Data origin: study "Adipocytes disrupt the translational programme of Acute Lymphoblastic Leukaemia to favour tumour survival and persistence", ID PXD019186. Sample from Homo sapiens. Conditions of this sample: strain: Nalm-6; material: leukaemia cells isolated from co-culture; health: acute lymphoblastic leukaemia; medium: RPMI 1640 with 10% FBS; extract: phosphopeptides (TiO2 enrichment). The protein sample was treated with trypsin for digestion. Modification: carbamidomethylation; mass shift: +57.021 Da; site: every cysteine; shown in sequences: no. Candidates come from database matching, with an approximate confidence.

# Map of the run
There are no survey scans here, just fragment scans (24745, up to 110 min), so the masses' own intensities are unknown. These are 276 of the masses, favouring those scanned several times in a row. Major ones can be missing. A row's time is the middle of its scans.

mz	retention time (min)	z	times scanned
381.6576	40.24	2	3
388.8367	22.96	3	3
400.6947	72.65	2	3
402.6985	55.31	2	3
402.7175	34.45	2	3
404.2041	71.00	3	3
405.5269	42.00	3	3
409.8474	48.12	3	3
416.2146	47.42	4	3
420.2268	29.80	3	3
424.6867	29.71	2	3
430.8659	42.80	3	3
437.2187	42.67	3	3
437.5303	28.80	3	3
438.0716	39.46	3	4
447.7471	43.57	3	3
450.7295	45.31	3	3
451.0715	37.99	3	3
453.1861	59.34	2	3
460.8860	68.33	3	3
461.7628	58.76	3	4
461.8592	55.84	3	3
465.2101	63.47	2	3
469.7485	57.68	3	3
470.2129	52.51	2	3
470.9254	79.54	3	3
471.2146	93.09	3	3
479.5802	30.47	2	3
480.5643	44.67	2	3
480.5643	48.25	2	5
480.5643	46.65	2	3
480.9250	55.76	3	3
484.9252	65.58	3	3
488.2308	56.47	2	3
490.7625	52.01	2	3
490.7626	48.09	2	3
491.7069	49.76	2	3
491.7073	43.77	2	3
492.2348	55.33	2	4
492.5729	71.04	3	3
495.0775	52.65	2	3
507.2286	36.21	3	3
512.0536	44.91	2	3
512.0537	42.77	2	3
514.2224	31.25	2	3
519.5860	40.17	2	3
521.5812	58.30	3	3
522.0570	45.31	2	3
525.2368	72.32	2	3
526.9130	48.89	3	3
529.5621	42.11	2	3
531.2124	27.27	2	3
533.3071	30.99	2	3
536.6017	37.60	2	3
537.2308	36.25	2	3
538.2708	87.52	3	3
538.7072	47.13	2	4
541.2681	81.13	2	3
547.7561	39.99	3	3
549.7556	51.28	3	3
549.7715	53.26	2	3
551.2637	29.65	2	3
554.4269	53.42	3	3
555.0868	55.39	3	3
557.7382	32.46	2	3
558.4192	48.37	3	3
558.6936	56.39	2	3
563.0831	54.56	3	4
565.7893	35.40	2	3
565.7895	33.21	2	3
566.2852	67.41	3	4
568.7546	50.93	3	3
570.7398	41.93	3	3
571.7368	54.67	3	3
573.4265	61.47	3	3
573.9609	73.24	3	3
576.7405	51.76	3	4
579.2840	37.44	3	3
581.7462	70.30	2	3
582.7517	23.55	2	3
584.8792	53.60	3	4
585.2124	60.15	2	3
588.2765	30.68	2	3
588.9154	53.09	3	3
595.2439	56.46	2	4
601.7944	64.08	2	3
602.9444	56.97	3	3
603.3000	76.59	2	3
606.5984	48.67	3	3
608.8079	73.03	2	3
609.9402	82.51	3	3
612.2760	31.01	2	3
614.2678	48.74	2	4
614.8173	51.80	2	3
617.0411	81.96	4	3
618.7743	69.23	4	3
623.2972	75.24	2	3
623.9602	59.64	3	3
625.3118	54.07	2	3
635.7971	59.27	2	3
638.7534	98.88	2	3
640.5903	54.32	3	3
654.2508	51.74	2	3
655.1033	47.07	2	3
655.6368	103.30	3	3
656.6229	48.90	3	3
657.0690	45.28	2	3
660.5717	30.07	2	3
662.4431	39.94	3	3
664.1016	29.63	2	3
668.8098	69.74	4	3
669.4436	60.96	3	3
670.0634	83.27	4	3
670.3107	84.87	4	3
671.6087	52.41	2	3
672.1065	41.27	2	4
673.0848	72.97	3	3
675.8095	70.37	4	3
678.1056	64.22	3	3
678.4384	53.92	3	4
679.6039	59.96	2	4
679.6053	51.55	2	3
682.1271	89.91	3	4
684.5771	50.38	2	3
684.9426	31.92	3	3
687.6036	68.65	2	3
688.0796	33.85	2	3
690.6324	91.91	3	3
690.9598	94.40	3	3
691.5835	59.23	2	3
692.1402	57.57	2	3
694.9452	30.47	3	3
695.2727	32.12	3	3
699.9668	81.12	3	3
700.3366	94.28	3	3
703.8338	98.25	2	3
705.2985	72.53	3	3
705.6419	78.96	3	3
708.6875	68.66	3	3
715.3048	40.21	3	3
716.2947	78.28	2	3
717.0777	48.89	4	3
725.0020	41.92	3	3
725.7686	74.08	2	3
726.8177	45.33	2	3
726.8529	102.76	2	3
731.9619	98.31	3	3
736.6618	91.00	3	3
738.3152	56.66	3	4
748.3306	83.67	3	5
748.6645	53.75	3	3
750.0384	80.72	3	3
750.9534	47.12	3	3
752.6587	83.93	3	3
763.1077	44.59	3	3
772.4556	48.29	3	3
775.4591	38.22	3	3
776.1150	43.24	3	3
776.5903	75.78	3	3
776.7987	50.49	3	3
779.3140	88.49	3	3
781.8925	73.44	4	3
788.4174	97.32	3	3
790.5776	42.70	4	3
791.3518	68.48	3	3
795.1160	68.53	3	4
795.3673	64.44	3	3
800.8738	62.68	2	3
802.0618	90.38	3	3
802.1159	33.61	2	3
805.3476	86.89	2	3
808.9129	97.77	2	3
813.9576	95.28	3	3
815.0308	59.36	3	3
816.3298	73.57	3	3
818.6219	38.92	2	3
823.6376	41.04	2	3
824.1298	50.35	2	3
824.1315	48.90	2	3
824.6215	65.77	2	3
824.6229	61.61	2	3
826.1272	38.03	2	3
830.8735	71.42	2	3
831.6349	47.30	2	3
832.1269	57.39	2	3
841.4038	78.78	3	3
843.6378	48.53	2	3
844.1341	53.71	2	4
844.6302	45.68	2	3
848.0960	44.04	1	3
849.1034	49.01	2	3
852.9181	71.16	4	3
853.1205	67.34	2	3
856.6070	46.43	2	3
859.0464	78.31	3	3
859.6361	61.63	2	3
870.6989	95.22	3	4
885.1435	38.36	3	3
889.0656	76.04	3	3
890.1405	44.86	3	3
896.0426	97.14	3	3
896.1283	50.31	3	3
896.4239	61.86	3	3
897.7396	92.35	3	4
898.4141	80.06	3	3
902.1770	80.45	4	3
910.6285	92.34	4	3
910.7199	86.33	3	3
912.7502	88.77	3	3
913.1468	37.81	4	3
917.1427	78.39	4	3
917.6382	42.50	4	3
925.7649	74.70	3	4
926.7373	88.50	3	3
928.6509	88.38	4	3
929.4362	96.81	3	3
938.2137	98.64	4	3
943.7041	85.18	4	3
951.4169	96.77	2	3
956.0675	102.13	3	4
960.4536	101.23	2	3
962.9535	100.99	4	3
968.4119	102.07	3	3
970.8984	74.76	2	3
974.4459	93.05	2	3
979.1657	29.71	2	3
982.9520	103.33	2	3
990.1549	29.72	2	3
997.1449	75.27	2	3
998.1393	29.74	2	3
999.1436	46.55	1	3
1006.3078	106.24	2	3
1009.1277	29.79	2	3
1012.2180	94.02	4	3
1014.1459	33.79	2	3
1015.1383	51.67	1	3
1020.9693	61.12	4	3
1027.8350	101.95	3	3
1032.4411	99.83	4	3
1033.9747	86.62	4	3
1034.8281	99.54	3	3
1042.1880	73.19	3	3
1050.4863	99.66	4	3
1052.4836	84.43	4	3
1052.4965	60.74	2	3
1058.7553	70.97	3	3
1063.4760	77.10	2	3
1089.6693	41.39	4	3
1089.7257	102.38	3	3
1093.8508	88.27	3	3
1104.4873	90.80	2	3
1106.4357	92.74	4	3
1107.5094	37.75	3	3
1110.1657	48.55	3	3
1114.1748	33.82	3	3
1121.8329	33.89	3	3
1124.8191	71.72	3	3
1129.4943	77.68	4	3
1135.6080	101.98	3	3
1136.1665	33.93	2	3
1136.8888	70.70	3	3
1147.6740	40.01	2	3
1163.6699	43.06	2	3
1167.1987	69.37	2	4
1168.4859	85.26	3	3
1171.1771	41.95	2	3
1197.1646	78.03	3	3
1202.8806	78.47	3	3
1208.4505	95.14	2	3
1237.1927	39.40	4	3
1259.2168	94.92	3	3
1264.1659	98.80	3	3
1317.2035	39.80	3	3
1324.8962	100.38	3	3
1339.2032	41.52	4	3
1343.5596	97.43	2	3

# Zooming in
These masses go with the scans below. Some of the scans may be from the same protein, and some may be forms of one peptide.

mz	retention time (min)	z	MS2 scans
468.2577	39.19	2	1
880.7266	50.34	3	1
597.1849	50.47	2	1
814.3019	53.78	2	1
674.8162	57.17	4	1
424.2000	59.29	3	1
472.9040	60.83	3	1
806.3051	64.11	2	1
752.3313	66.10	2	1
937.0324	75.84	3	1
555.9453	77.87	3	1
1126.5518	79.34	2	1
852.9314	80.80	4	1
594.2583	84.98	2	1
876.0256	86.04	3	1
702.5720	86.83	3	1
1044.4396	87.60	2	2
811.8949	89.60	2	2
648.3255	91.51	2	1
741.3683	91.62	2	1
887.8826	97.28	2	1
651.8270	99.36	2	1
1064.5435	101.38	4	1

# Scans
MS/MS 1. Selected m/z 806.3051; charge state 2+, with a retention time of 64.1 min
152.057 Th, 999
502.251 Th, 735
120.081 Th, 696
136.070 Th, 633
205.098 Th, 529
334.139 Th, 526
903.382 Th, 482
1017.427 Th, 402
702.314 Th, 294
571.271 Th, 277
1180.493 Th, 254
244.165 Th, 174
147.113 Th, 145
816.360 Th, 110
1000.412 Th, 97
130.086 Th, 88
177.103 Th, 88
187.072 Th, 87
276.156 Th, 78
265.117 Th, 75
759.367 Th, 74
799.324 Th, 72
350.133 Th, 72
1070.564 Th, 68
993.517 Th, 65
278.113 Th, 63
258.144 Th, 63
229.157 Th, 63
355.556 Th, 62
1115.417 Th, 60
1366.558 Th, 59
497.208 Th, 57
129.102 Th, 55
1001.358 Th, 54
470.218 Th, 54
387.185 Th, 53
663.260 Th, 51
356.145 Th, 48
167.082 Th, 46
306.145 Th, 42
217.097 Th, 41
Peak labels:
y1: 147.11
y2: 276.16
y4: 502.25
y8: 1001.36
y9: 1115.42
b2: 205.10
b3: 334.14
b4: 497.21
y1-H2O: 129.10
y1-NH3: 130.09
y2-H2O: 258.14
y3-H2O: 387.19
y5-H3PO4: 571.27
y6-H3PO4: 702.31
y7-H3PO4: 816.36
y8-H3PO4: 903.38
y9-H3PO4: 1017.43
y10-H3PO4: 1180.49
y12-H3PO4: 1366.56
a2: 177.10
a3: 306.15
internal GE: 187.07
internal YN: 278.11
internal GEY: 350.13
internal PEE: 356.15
imm F: 120.08
Rank 1: FGEYNSNMS[Phospho]PEEK (almost certain)

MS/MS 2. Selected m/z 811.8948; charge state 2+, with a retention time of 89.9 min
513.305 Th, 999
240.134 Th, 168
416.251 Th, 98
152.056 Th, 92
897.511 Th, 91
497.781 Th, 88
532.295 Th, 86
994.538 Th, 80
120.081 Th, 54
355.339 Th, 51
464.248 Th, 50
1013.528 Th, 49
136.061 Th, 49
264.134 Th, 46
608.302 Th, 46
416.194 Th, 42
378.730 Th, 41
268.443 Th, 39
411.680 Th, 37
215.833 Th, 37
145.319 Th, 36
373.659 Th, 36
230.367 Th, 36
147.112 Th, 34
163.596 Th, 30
Peak labels:
y1: 147.11
y4: 416.25
y5: 513.31
y9: 897.51
y10: 994.54
y10++: 497.78
y11-H3PO4++: 532.30
b3-H2O: 240.13
imm F: 120.08
Rank 1: GSLFGS[Phospho]PPTSVPPATK (highly likely)

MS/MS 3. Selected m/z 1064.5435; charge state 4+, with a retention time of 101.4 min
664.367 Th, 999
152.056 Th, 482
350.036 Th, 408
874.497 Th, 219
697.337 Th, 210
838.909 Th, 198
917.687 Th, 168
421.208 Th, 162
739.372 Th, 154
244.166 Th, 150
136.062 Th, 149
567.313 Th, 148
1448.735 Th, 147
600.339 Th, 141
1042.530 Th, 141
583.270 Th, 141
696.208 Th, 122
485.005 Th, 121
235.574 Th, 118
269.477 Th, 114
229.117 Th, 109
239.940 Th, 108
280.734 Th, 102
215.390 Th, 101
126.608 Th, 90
Peak labels:
y2: 244.17
y5: 567.31
y6: 664.37
y8: 874.50
b2: 229.12
b5: 583.27
b6: 739.37
b12++: 697.34
b15-H2O++: 838.91
internal PPPE: 421.21
Rank 1: EVEQPRPQDSNLSLTVPAPTVAATPQLVTSSS[Phospho]PLPPPEPK (less likely); else EVEQPRPQDSNLS[Phospho]LTVPAPTVAATPQLVTSSSPLPPPEPK (less likely); else EVEQPRPQDSNLSLT[Phospho]VPAPTVAATPQLVTSSSPLPPPEPK (less likely); else EVEQPRPQDSNLSLTVPAPTVAAT[Phospho]PQLVTSSSPLPPPEPK (less likely)

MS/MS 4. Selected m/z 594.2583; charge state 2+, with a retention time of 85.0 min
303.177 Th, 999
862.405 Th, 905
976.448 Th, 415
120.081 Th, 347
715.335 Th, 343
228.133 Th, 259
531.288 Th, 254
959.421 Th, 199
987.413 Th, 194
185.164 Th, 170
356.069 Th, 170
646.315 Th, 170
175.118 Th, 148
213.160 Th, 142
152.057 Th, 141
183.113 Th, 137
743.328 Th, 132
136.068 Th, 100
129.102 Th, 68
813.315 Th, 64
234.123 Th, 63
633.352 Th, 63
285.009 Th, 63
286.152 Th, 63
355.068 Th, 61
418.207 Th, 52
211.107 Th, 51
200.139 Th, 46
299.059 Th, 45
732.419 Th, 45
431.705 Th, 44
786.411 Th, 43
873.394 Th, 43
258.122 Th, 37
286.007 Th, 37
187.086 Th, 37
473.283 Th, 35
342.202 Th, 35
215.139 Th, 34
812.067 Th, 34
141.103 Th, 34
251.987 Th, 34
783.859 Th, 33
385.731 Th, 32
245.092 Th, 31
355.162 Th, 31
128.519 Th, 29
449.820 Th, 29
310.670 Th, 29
Peak labels:
y1: 175.12
y2: 303.18
y3: 418.21
y4: 531.29
y5: 646.32
y6: 813.32
b2: 228.13
y2-NH3: 286.15
y6-H3PO4: 715.34
y7-H3PO4: 862.41
y7-H3PO4++: 431.71
y8-H3PO4: 976.45
b2-NH3: 211.11
a2: 200.14
imm F: 120.08
Rank 1: INFS[Phospho]DLDQR (almost certain)

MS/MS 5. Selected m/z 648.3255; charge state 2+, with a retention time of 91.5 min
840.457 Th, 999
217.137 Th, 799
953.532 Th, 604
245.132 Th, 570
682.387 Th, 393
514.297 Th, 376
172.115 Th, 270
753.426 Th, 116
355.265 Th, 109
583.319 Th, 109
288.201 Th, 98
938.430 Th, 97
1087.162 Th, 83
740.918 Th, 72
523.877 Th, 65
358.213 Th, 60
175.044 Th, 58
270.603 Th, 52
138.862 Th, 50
Peak labels:
y2: 288.20
y4: 514.30
y8: 938.43
b2: 245.13
b3: 358.21
y5-H3PO4: 583.32
y6-H3PO4: 682.39
y7-H3PO4: 753.43
y8-H3PO4: 840.46
y9-H3PO4: 953.53
a2: 217.14
Rank 1: MLISAVS[Phospho]PEIR (almost certain)

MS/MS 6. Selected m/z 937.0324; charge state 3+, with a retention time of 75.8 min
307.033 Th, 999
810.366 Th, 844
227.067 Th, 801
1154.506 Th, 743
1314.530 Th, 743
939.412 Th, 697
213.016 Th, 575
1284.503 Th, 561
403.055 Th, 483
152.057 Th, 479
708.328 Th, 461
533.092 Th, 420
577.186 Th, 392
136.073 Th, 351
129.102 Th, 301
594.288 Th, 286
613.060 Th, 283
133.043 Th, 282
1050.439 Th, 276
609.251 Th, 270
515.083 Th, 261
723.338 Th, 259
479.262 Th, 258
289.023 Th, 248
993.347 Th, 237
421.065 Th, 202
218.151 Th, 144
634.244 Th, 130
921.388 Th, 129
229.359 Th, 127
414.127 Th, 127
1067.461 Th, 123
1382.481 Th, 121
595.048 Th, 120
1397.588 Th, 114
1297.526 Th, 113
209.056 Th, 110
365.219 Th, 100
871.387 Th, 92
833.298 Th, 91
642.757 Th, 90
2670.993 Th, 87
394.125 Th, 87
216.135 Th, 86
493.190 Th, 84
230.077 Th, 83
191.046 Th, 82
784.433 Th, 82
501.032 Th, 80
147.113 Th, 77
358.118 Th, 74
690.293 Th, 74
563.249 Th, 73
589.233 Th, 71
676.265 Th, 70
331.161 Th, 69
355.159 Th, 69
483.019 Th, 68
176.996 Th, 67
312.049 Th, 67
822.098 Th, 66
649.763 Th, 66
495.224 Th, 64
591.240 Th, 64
Peak labels:
y1: 147.11
y2: 218.15
y3: 365.22
y4: 479.26
y5: 594.29
y6: 723.34
y7: 810.37
y8: 939.41
y9: 1067.46
y10: 1154.51
y11: 1314.53
b2: 216.14
b3: 331.16
b5: 609.25
b6: 708.33
b7: 871.39
b11: 1382.48
y1-H2O: 129.10
y8-H2O: 921.39
y9-NH3: 1050.44
b5-H2O: 591.24
b11-H3PO4: 1284.50
b11-H3PO4++: 642.76
b12-H3PO4: 1397.59
internal DN: 230.08
internal DYD: 394.13
internal DYDV: 493.19
imm C(cam): 133.04
imm Y: 136.07
Rank 1: SKDYDVYS[Phospho]DNDICSQESEDNFAK (almost certain)

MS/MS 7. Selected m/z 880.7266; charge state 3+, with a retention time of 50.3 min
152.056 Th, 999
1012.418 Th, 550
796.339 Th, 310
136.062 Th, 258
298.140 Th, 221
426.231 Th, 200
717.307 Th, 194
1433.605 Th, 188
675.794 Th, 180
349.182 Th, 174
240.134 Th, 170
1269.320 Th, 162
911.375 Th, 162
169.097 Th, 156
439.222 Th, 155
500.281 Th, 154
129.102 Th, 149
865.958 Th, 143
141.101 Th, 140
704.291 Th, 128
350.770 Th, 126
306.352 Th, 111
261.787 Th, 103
Peak labels:
y3: 349.18
y8: 796.34
y9: 911.38
y10: 1012.42
b2: 169.10
b3: 298.14
b4: 426.23
y14-H3PO4++: 675.79
a2: 141.10
Rank 1: PAEKPAETPVATS[Phospho]PTATDSTSGDSSR (about even); else PAEKPAET[Phospho]PVATSPTATDSTSGDSSR (less likely)

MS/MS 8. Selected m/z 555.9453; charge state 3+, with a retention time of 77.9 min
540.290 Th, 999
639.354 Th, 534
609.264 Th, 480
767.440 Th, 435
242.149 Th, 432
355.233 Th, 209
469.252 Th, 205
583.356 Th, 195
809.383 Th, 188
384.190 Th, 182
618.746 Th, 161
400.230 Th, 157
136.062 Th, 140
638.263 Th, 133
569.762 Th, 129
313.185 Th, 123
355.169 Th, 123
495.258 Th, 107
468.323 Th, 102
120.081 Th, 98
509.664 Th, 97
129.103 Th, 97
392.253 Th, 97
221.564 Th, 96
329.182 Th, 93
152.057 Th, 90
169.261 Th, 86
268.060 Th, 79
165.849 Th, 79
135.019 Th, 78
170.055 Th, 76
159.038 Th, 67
Peak labels:
y3: 400.23
y5: 638.26
b2: 242.15
b3: 355.23
b4: 468.32
y4-H3PO4: 469.25
y5-H3PO4: 540.29
y6-H3PO4: 639.35
internal SAVA: 329.18
Rank 1: IQIISTDSAVAS[Phospho]PQR (almost certain)

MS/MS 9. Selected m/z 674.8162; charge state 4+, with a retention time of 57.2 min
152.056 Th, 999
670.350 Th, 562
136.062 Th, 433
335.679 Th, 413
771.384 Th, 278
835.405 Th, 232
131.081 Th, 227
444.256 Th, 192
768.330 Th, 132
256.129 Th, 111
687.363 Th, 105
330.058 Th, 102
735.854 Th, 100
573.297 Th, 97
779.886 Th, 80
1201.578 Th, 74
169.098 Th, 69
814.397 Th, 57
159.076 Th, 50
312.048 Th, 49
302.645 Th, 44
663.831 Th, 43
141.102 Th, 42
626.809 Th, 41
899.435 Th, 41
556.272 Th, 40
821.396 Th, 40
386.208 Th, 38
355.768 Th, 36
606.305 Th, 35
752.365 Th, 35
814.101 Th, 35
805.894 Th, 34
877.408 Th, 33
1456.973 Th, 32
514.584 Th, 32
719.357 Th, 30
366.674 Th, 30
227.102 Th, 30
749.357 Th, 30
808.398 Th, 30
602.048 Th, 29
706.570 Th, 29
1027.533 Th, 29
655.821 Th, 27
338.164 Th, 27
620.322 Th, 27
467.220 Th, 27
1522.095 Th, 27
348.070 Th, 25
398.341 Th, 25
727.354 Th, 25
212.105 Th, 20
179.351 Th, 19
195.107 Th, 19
Peak labels: nothing assigned
Rank 1: none found

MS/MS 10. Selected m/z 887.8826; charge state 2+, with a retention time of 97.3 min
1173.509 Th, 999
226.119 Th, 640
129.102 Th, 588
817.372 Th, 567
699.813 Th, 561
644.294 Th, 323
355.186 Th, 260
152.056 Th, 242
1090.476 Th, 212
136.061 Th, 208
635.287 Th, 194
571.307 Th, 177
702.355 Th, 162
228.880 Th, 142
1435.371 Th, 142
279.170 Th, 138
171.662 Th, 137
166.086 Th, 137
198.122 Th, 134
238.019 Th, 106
Peak labels:
y1: 166.09
y2: 279.17
b5: 571.31
b6: 702.36
b7: 817.37
b10: 1090.48
b11-H3PO4: 1173.51
b13-H3PO4++: 699.81
internal PQ-CO: 198.12
internal PQ: 226.12
Rank 1: KIEEAMDGSET[Phospho]PQLF (almost certain)

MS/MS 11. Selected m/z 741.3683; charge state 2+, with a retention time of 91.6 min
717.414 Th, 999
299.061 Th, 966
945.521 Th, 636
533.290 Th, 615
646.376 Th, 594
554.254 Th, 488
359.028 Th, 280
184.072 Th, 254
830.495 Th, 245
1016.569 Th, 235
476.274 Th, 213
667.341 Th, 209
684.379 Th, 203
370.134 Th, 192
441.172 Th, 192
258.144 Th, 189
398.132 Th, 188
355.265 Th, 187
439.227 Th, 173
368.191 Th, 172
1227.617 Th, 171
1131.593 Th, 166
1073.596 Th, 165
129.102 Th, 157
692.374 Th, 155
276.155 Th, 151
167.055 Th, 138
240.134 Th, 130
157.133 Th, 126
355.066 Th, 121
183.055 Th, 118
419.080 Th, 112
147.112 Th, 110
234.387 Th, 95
Peak labels:
y1: 147.11
y2: 276.16
y4: 476.27
y5: 533.29
y6: 646.38
y7: 717.41
y8: 830.50
y9: 945.52
y10: 1016.57
y11: 1073.60
y1-H2O: 129.10
y2-H2O: 258.14
b5-H3PO4: 368.19
b6-H3PO4: 439.23
b7-H3PO4: 554.25
b8-H3PO4: 667.34
a2: 157.13
prec-H3PO4++: 692.37
Rank 1: LAS[Phospho]GGADLALGSIEK (almost certain)

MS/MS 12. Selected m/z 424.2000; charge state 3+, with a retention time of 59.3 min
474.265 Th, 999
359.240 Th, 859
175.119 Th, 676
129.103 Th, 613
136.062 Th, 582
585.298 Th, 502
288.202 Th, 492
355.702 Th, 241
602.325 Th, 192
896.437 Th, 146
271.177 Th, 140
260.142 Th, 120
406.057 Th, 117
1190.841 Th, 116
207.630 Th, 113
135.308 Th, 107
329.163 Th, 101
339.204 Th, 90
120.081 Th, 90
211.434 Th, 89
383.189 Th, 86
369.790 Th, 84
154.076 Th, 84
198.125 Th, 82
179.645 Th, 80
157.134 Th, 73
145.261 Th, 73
Peak labels:
y1: 175.12
y2: 288.20
y3: 359.24
y4: 474.27
y5: 602.33
b2: 260.14
y2-NH3: 271.18
y5-NH3: 585.30
b3-H3PO4: 329.16
Rank 1: MKS[Phospho]LEQDALR (almost certain)

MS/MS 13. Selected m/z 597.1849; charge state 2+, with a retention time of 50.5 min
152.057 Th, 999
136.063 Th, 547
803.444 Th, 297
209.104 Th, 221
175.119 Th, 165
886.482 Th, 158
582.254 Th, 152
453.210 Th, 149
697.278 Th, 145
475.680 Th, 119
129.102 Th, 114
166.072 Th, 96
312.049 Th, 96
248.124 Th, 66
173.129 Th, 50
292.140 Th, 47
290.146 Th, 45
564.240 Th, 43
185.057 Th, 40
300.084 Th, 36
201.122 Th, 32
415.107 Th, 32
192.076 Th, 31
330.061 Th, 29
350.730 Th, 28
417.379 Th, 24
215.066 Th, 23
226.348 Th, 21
Peak labels:
y1: 175.12
y2: 290.15
y3: 453.21
y4: 582.25
y5: 697.28
b2: 215.07
y4-H2O: 564.24
Rank 1: [Acetyl]-GDS[Phospho]DDEYDR (almost certain)

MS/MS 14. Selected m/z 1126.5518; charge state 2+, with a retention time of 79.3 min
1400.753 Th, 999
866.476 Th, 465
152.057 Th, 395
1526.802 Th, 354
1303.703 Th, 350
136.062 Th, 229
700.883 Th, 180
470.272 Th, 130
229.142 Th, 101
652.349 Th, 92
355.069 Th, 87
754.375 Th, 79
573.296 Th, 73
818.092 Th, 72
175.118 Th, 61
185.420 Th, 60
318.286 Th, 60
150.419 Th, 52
Peak labels:
y1: 175.12
y4: 470.27
y8: 866.48
y13: 1303.70
y13++: 652.35
y14: 1400.75
y14++: 700.88
y16-H3PO4: 1526.80
b9-H3PO4: 754.38
Rank 1: GSLAEAVGS[Phospho]PPPAATPTPTPPTR (highly likely)

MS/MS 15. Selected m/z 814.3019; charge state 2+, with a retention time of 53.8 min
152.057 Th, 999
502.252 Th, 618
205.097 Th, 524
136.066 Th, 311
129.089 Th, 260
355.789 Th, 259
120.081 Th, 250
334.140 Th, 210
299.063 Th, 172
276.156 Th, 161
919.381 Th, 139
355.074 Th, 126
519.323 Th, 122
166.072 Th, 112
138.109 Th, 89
Against scan 1, the neutral mass is about 15.99 Da heavier. The peaks in common include scan 1's b2, b3, y2 and y4.
Peak labels:
y2: 276.16
y4: 502.25
b2: 205.10
b3: 334.14
y8-H3PO4: 919.38
imm F: 120.08
Rank 1: FGEYNSNM[Oxidation]S[Phospho]PEEK (more likely than not); else FGEYNS[Phospho]NM[Oxidation]SPEEK (less likely)

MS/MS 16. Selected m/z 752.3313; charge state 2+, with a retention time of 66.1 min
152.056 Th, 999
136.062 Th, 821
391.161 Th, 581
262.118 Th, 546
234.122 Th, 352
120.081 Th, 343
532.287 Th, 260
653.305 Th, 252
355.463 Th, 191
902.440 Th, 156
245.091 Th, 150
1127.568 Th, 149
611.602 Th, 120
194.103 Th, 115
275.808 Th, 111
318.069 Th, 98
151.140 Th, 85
Peak labels:
y4: 532.29
b2: 262.12
b3: 391.16
y8-H3PO4: 902.44
b2-NH3: 245.09
a2: 234.12
imm F: 120.08
Rank 1: NFELVDSS[Phospho]PCKK (about even); else NFELVDS[Phospho]SPCKK (less likely)

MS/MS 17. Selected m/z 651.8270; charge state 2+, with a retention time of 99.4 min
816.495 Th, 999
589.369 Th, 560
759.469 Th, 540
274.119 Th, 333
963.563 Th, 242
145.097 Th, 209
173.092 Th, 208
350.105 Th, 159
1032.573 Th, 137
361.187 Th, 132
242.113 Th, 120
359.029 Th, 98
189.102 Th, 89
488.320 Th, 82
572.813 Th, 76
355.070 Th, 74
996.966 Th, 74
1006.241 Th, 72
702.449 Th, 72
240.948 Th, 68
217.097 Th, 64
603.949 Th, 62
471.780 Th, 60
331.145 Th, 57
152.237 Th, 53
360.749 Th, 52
Peak labels:
y4: 488.32
y5: 589.37
y6: 702.45
y7: 759.47
y8: 816.50
y9: 963.56
b2: 173.09
y10-H3PO4: 1032.57
b3-H3PO4: 242.11
a2: 145.10
Rank 1: TAS[Phospho]FGGITVLTR (almost certain)

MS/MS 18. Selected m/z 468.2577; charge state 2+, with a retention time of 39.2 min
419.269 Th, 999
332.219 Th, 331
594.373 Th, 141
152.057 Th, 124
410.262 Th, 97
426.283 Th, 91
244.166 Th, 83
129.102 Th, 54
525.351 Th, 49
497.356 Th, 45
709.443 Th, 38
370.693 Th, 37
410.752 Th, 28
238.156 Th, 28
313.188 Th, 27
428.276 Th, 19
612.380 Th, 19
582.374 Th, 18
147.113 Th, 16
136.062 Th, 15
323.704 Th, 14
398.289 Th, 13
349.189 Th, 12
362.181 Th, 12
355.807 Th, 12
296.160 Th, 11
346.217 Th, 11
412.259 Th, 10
Peak labels:
y1: 147.11
y2: 244.17
b4: 426.28
b5: 525.35
y1-H2O: 129.10
y3-H3PO4: 313.19
y4-H3PO4: 412.26
b6-H3PO4: 594.37
b7-H3PO4++: 346.22
a4: 398.29
a5: 497.36
prec-H3PO4++: 419.27
Rank 1: RAVVVS[Phospho]PK (almost certain)

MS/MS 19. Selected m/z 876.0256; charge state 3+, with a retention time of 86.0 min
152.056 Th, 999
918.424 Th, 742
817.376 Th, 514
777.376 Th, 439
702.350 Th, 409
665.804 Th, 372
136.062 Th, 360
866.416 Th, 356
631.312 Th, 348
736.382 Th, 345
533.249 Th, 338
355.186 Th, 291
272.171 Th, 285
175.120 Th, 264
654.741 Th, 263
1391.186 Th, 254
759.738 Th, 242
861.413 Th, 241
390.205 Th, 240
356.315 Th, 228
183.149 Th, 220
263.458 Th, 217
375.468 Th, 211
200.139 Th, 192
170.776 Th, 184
Peak labels:
y1: 175.12
y5: 631.31
y6: 702.35
y7: 817.38
y8: 918.42
Rank 1: ELVHY[Phospho]YEQTSDMMTDAVNENR isolated at M+1 (about even); else ELVHYY[Phospho]EQTSDMMTDAVNENR isolated at M+1 (less likely); else ELVHYYEQTS[Phospho]DMMTDAVNENR isolated at M+1 (less likely); else ELVHYYEQT[Phospho]SDMMTDAVNENR isolated at M+1 (less likely)

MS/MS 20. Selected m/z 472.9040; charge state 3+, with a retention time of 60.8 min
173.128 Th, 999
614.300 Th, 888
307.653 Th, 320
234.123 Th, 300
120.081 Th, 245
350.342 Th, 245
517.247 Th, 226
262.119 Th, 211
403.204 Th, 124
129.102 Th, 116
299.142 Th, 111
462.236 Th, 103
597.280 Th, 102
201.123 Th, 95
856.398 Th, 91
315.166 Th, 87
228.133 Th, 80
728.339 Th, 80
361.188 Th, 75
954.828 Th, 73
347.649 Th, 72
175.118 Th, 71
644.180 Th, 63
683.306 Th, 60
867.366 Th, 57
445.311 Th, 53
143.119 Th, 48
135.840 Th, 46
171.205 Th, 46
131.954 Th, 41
Peak labels:
y1: 175.12
y3: 403.20
y4: 517.25
y5: 614.30
y5++: 307.65
y6: 728.34
y7: 856.40
b2: 201.12
b3: 315.17
b4: 462.24
y5-NH3++: 299.14
a2: 173.13
internal IN: 228.13
internal NF-CO: 234.12
internal NF: 262.12
internal NFV: 361.19
imm F: 120.08
Rank 1: SINFVQNPNNNR (almost certain)

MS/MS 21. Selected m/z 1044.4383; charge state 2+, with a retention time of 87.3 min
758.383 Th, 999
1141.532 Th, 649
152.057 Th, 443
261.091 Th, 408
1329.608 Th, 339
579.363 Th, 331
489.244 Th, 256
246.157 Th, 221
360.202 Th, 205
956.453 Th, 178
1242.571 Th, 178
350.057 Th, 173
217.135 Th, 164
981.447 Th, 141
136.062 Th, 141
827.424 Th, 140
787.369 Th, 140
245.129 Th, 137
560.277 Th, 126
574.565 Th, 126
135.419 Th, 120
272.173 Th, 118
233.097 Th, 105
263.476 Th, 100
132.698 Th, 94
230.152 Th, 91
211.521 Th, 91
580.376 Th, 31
Peak labels:
y2: 246.16
y3: 360.20
y4: 489.24
y5: 560.28
y7: 758.38
b2: 261.09
y9-H3PO4: 956.45
y11-H3PO4: 1141.53
y12-H3PO4: 1242.57
y13-H3PO4: 1329.61
y15-H3PO4++: 787.37
a2: 233.10
internal PF-CO: 217.14
internal PF: 245.13
Rank 1: MEVGPFSTGQES[Phospho]PTAENAR (almost certain)

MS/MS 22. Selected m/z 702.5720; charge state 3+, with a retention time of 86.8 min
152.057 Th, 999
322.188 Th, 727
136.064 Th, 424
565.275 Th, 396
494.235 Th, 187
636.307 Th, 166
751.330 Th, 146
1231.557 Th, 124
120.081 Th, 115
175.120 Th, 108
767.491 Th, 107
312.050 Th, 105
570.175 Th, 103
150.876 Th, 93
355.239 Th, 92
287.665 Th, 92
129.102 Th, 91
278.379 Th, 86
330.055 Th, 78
Peak labels:
y1: 175.12
y2: 322.19
y4: 494.24
y5: 565.28
y6: 636.31
y7: 751.33
imm F: 120.08
Rank 1: VDS[Phospho]EGDFS[Phospho]ENDDAAGDFR (highly likely)

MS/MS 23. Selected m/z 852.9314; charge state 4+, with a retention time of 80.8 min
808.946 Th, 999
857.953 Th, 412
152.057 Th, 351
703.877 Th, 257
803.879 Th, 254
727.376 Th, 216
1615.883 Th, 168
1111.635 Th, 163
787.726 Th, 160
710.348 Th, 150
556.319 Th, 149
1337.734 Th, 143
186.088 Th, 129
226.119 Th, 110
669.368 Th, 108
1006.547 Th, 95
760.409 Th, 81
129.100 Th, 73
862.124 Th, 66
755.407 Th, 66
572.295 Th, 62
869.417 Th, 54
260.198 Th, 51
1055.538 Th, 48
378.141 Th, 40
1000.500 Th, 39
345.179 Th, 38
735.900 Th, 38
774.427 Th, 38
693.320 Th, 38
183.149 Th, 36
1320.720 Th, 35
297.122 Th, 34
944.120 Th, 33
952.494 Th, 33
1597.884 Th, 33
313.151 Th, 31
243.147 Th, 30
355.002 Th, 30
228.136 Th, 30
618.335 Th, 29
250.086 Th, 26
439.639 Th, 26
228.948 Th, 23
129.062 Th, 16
Peak labels:
y2: 260.20
y9: 1111.64
y9++: 556.32
y11: 1337.73
y11++: 669.37
y14+++: 572.30
b2: 243.15
b6: 727.38
b8: 952.49
y11-NH3: 1320.72
y12-H3PO4++: 703.88
y14-H3PO4++: 808.95
y18-NH3++: 1055.54
b2-NH3: 226.12
b6-NH3: 710.35
internal QG: 186.09
internal NL: 228.14
internal PQS: 313.15
internal PIS[Phospho]: 378.14
Rank 1: NKENLQPQSSGVQGQVPIS[Phospho]PEPLQRPEMLK (highly likely)

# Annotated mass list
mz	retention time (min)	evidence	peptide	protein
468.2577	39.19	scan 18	RAVVVS[Phospho]PK	CCNK
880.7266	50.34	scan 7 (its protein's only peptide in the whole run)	PAEKPAETPVATS[Phospho]PTATDSTSGDSSR (uncertain)	RAD23B, if the peptide is right (rests on one peptide)
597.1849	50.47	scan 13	[Acetyl]-GDS[Phospho]DDEYDR	SRRT
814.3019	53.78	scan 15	FGEYNSNM[Oxidation]S[Phospho]PEEK (site uncertain)	NOP14
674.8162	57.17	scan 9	unlabelled	-
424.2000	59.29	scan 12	MKS[Phospho]LEQDALR	SCRIB
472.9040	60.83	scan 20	SINFVQNPNNNR	TTC1
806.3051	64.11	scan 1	FGEYNSNMS[Phospho]PEEK	NOP14
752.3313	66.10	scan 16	NFELVDSS[Phospho]PCKK (site uncertain)	MASTL
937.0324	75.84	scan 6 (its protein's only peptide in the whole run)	SKDYDVYS[Phospho]DNDICSQESEDNFAK	ZC3H8 (rests on one peptide)
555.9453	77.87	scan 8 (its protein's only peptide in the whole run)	IQIISTDSAVAS[Phospho]PQR	NR2C2 (rests on one peptide)
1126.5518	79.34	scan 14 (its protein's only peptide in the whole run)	GSLAEAVGS[Phospho]PPPAATPTPTPPTR	EPN1 (rests on one peptide)
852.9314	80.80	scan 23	NKENLQPQSSGVQGQVPIS[Phospho]PEPLQRPEMLK	CUEDC2
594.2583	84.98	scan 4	INFS[Phospho]DLDQR	PCM1
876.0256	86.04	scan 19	ELVHY[Phospho]YEQTSDMMTDAVNENR isolated at M+1 (site uncertain)	PCM1
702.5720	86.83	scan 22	VDS[Phospho]EGDFS[Phospho]ENDDAAGDFR	AKAP8
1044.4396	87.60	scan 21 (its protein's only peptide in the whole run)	MEVGPFSTGQES[Phospho]PTAENAR	LAS1L (rests on one peptide)
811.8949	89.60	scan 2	GSLFGS[Phospho]PPTSVPPATK	WASHC2A (or a close relative)
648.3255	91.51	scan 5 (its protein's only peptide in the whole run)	MLISAVS[Phospho]PEIR	E2F8 (rests on one peptide)
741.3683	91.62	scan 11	LAS[Phospho]GGADLALGSIEK	PLIN1
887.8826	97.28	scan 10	KIEEAMDGSET[Phospho]PQLF	SF3B2
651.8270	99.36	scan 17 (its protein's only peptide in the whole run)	TAS[Phospho]FGGITVLTR	ARPP21 (or a close relative) (rests on one peptide)
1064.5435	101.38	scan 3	EVEQPRPQDSNLSLTVPAPTVAATPQLVTSSS[Phospho]PLPPPEPK (only a guess)	PHF8, if the peptide is right

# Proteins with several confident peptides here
- Scans 4 and 19: 2 peptides of Pericentriolar material 1 protein (PCM1, Q15154). These scans cover residues 107-115 and 505-525 of its 2024 residues.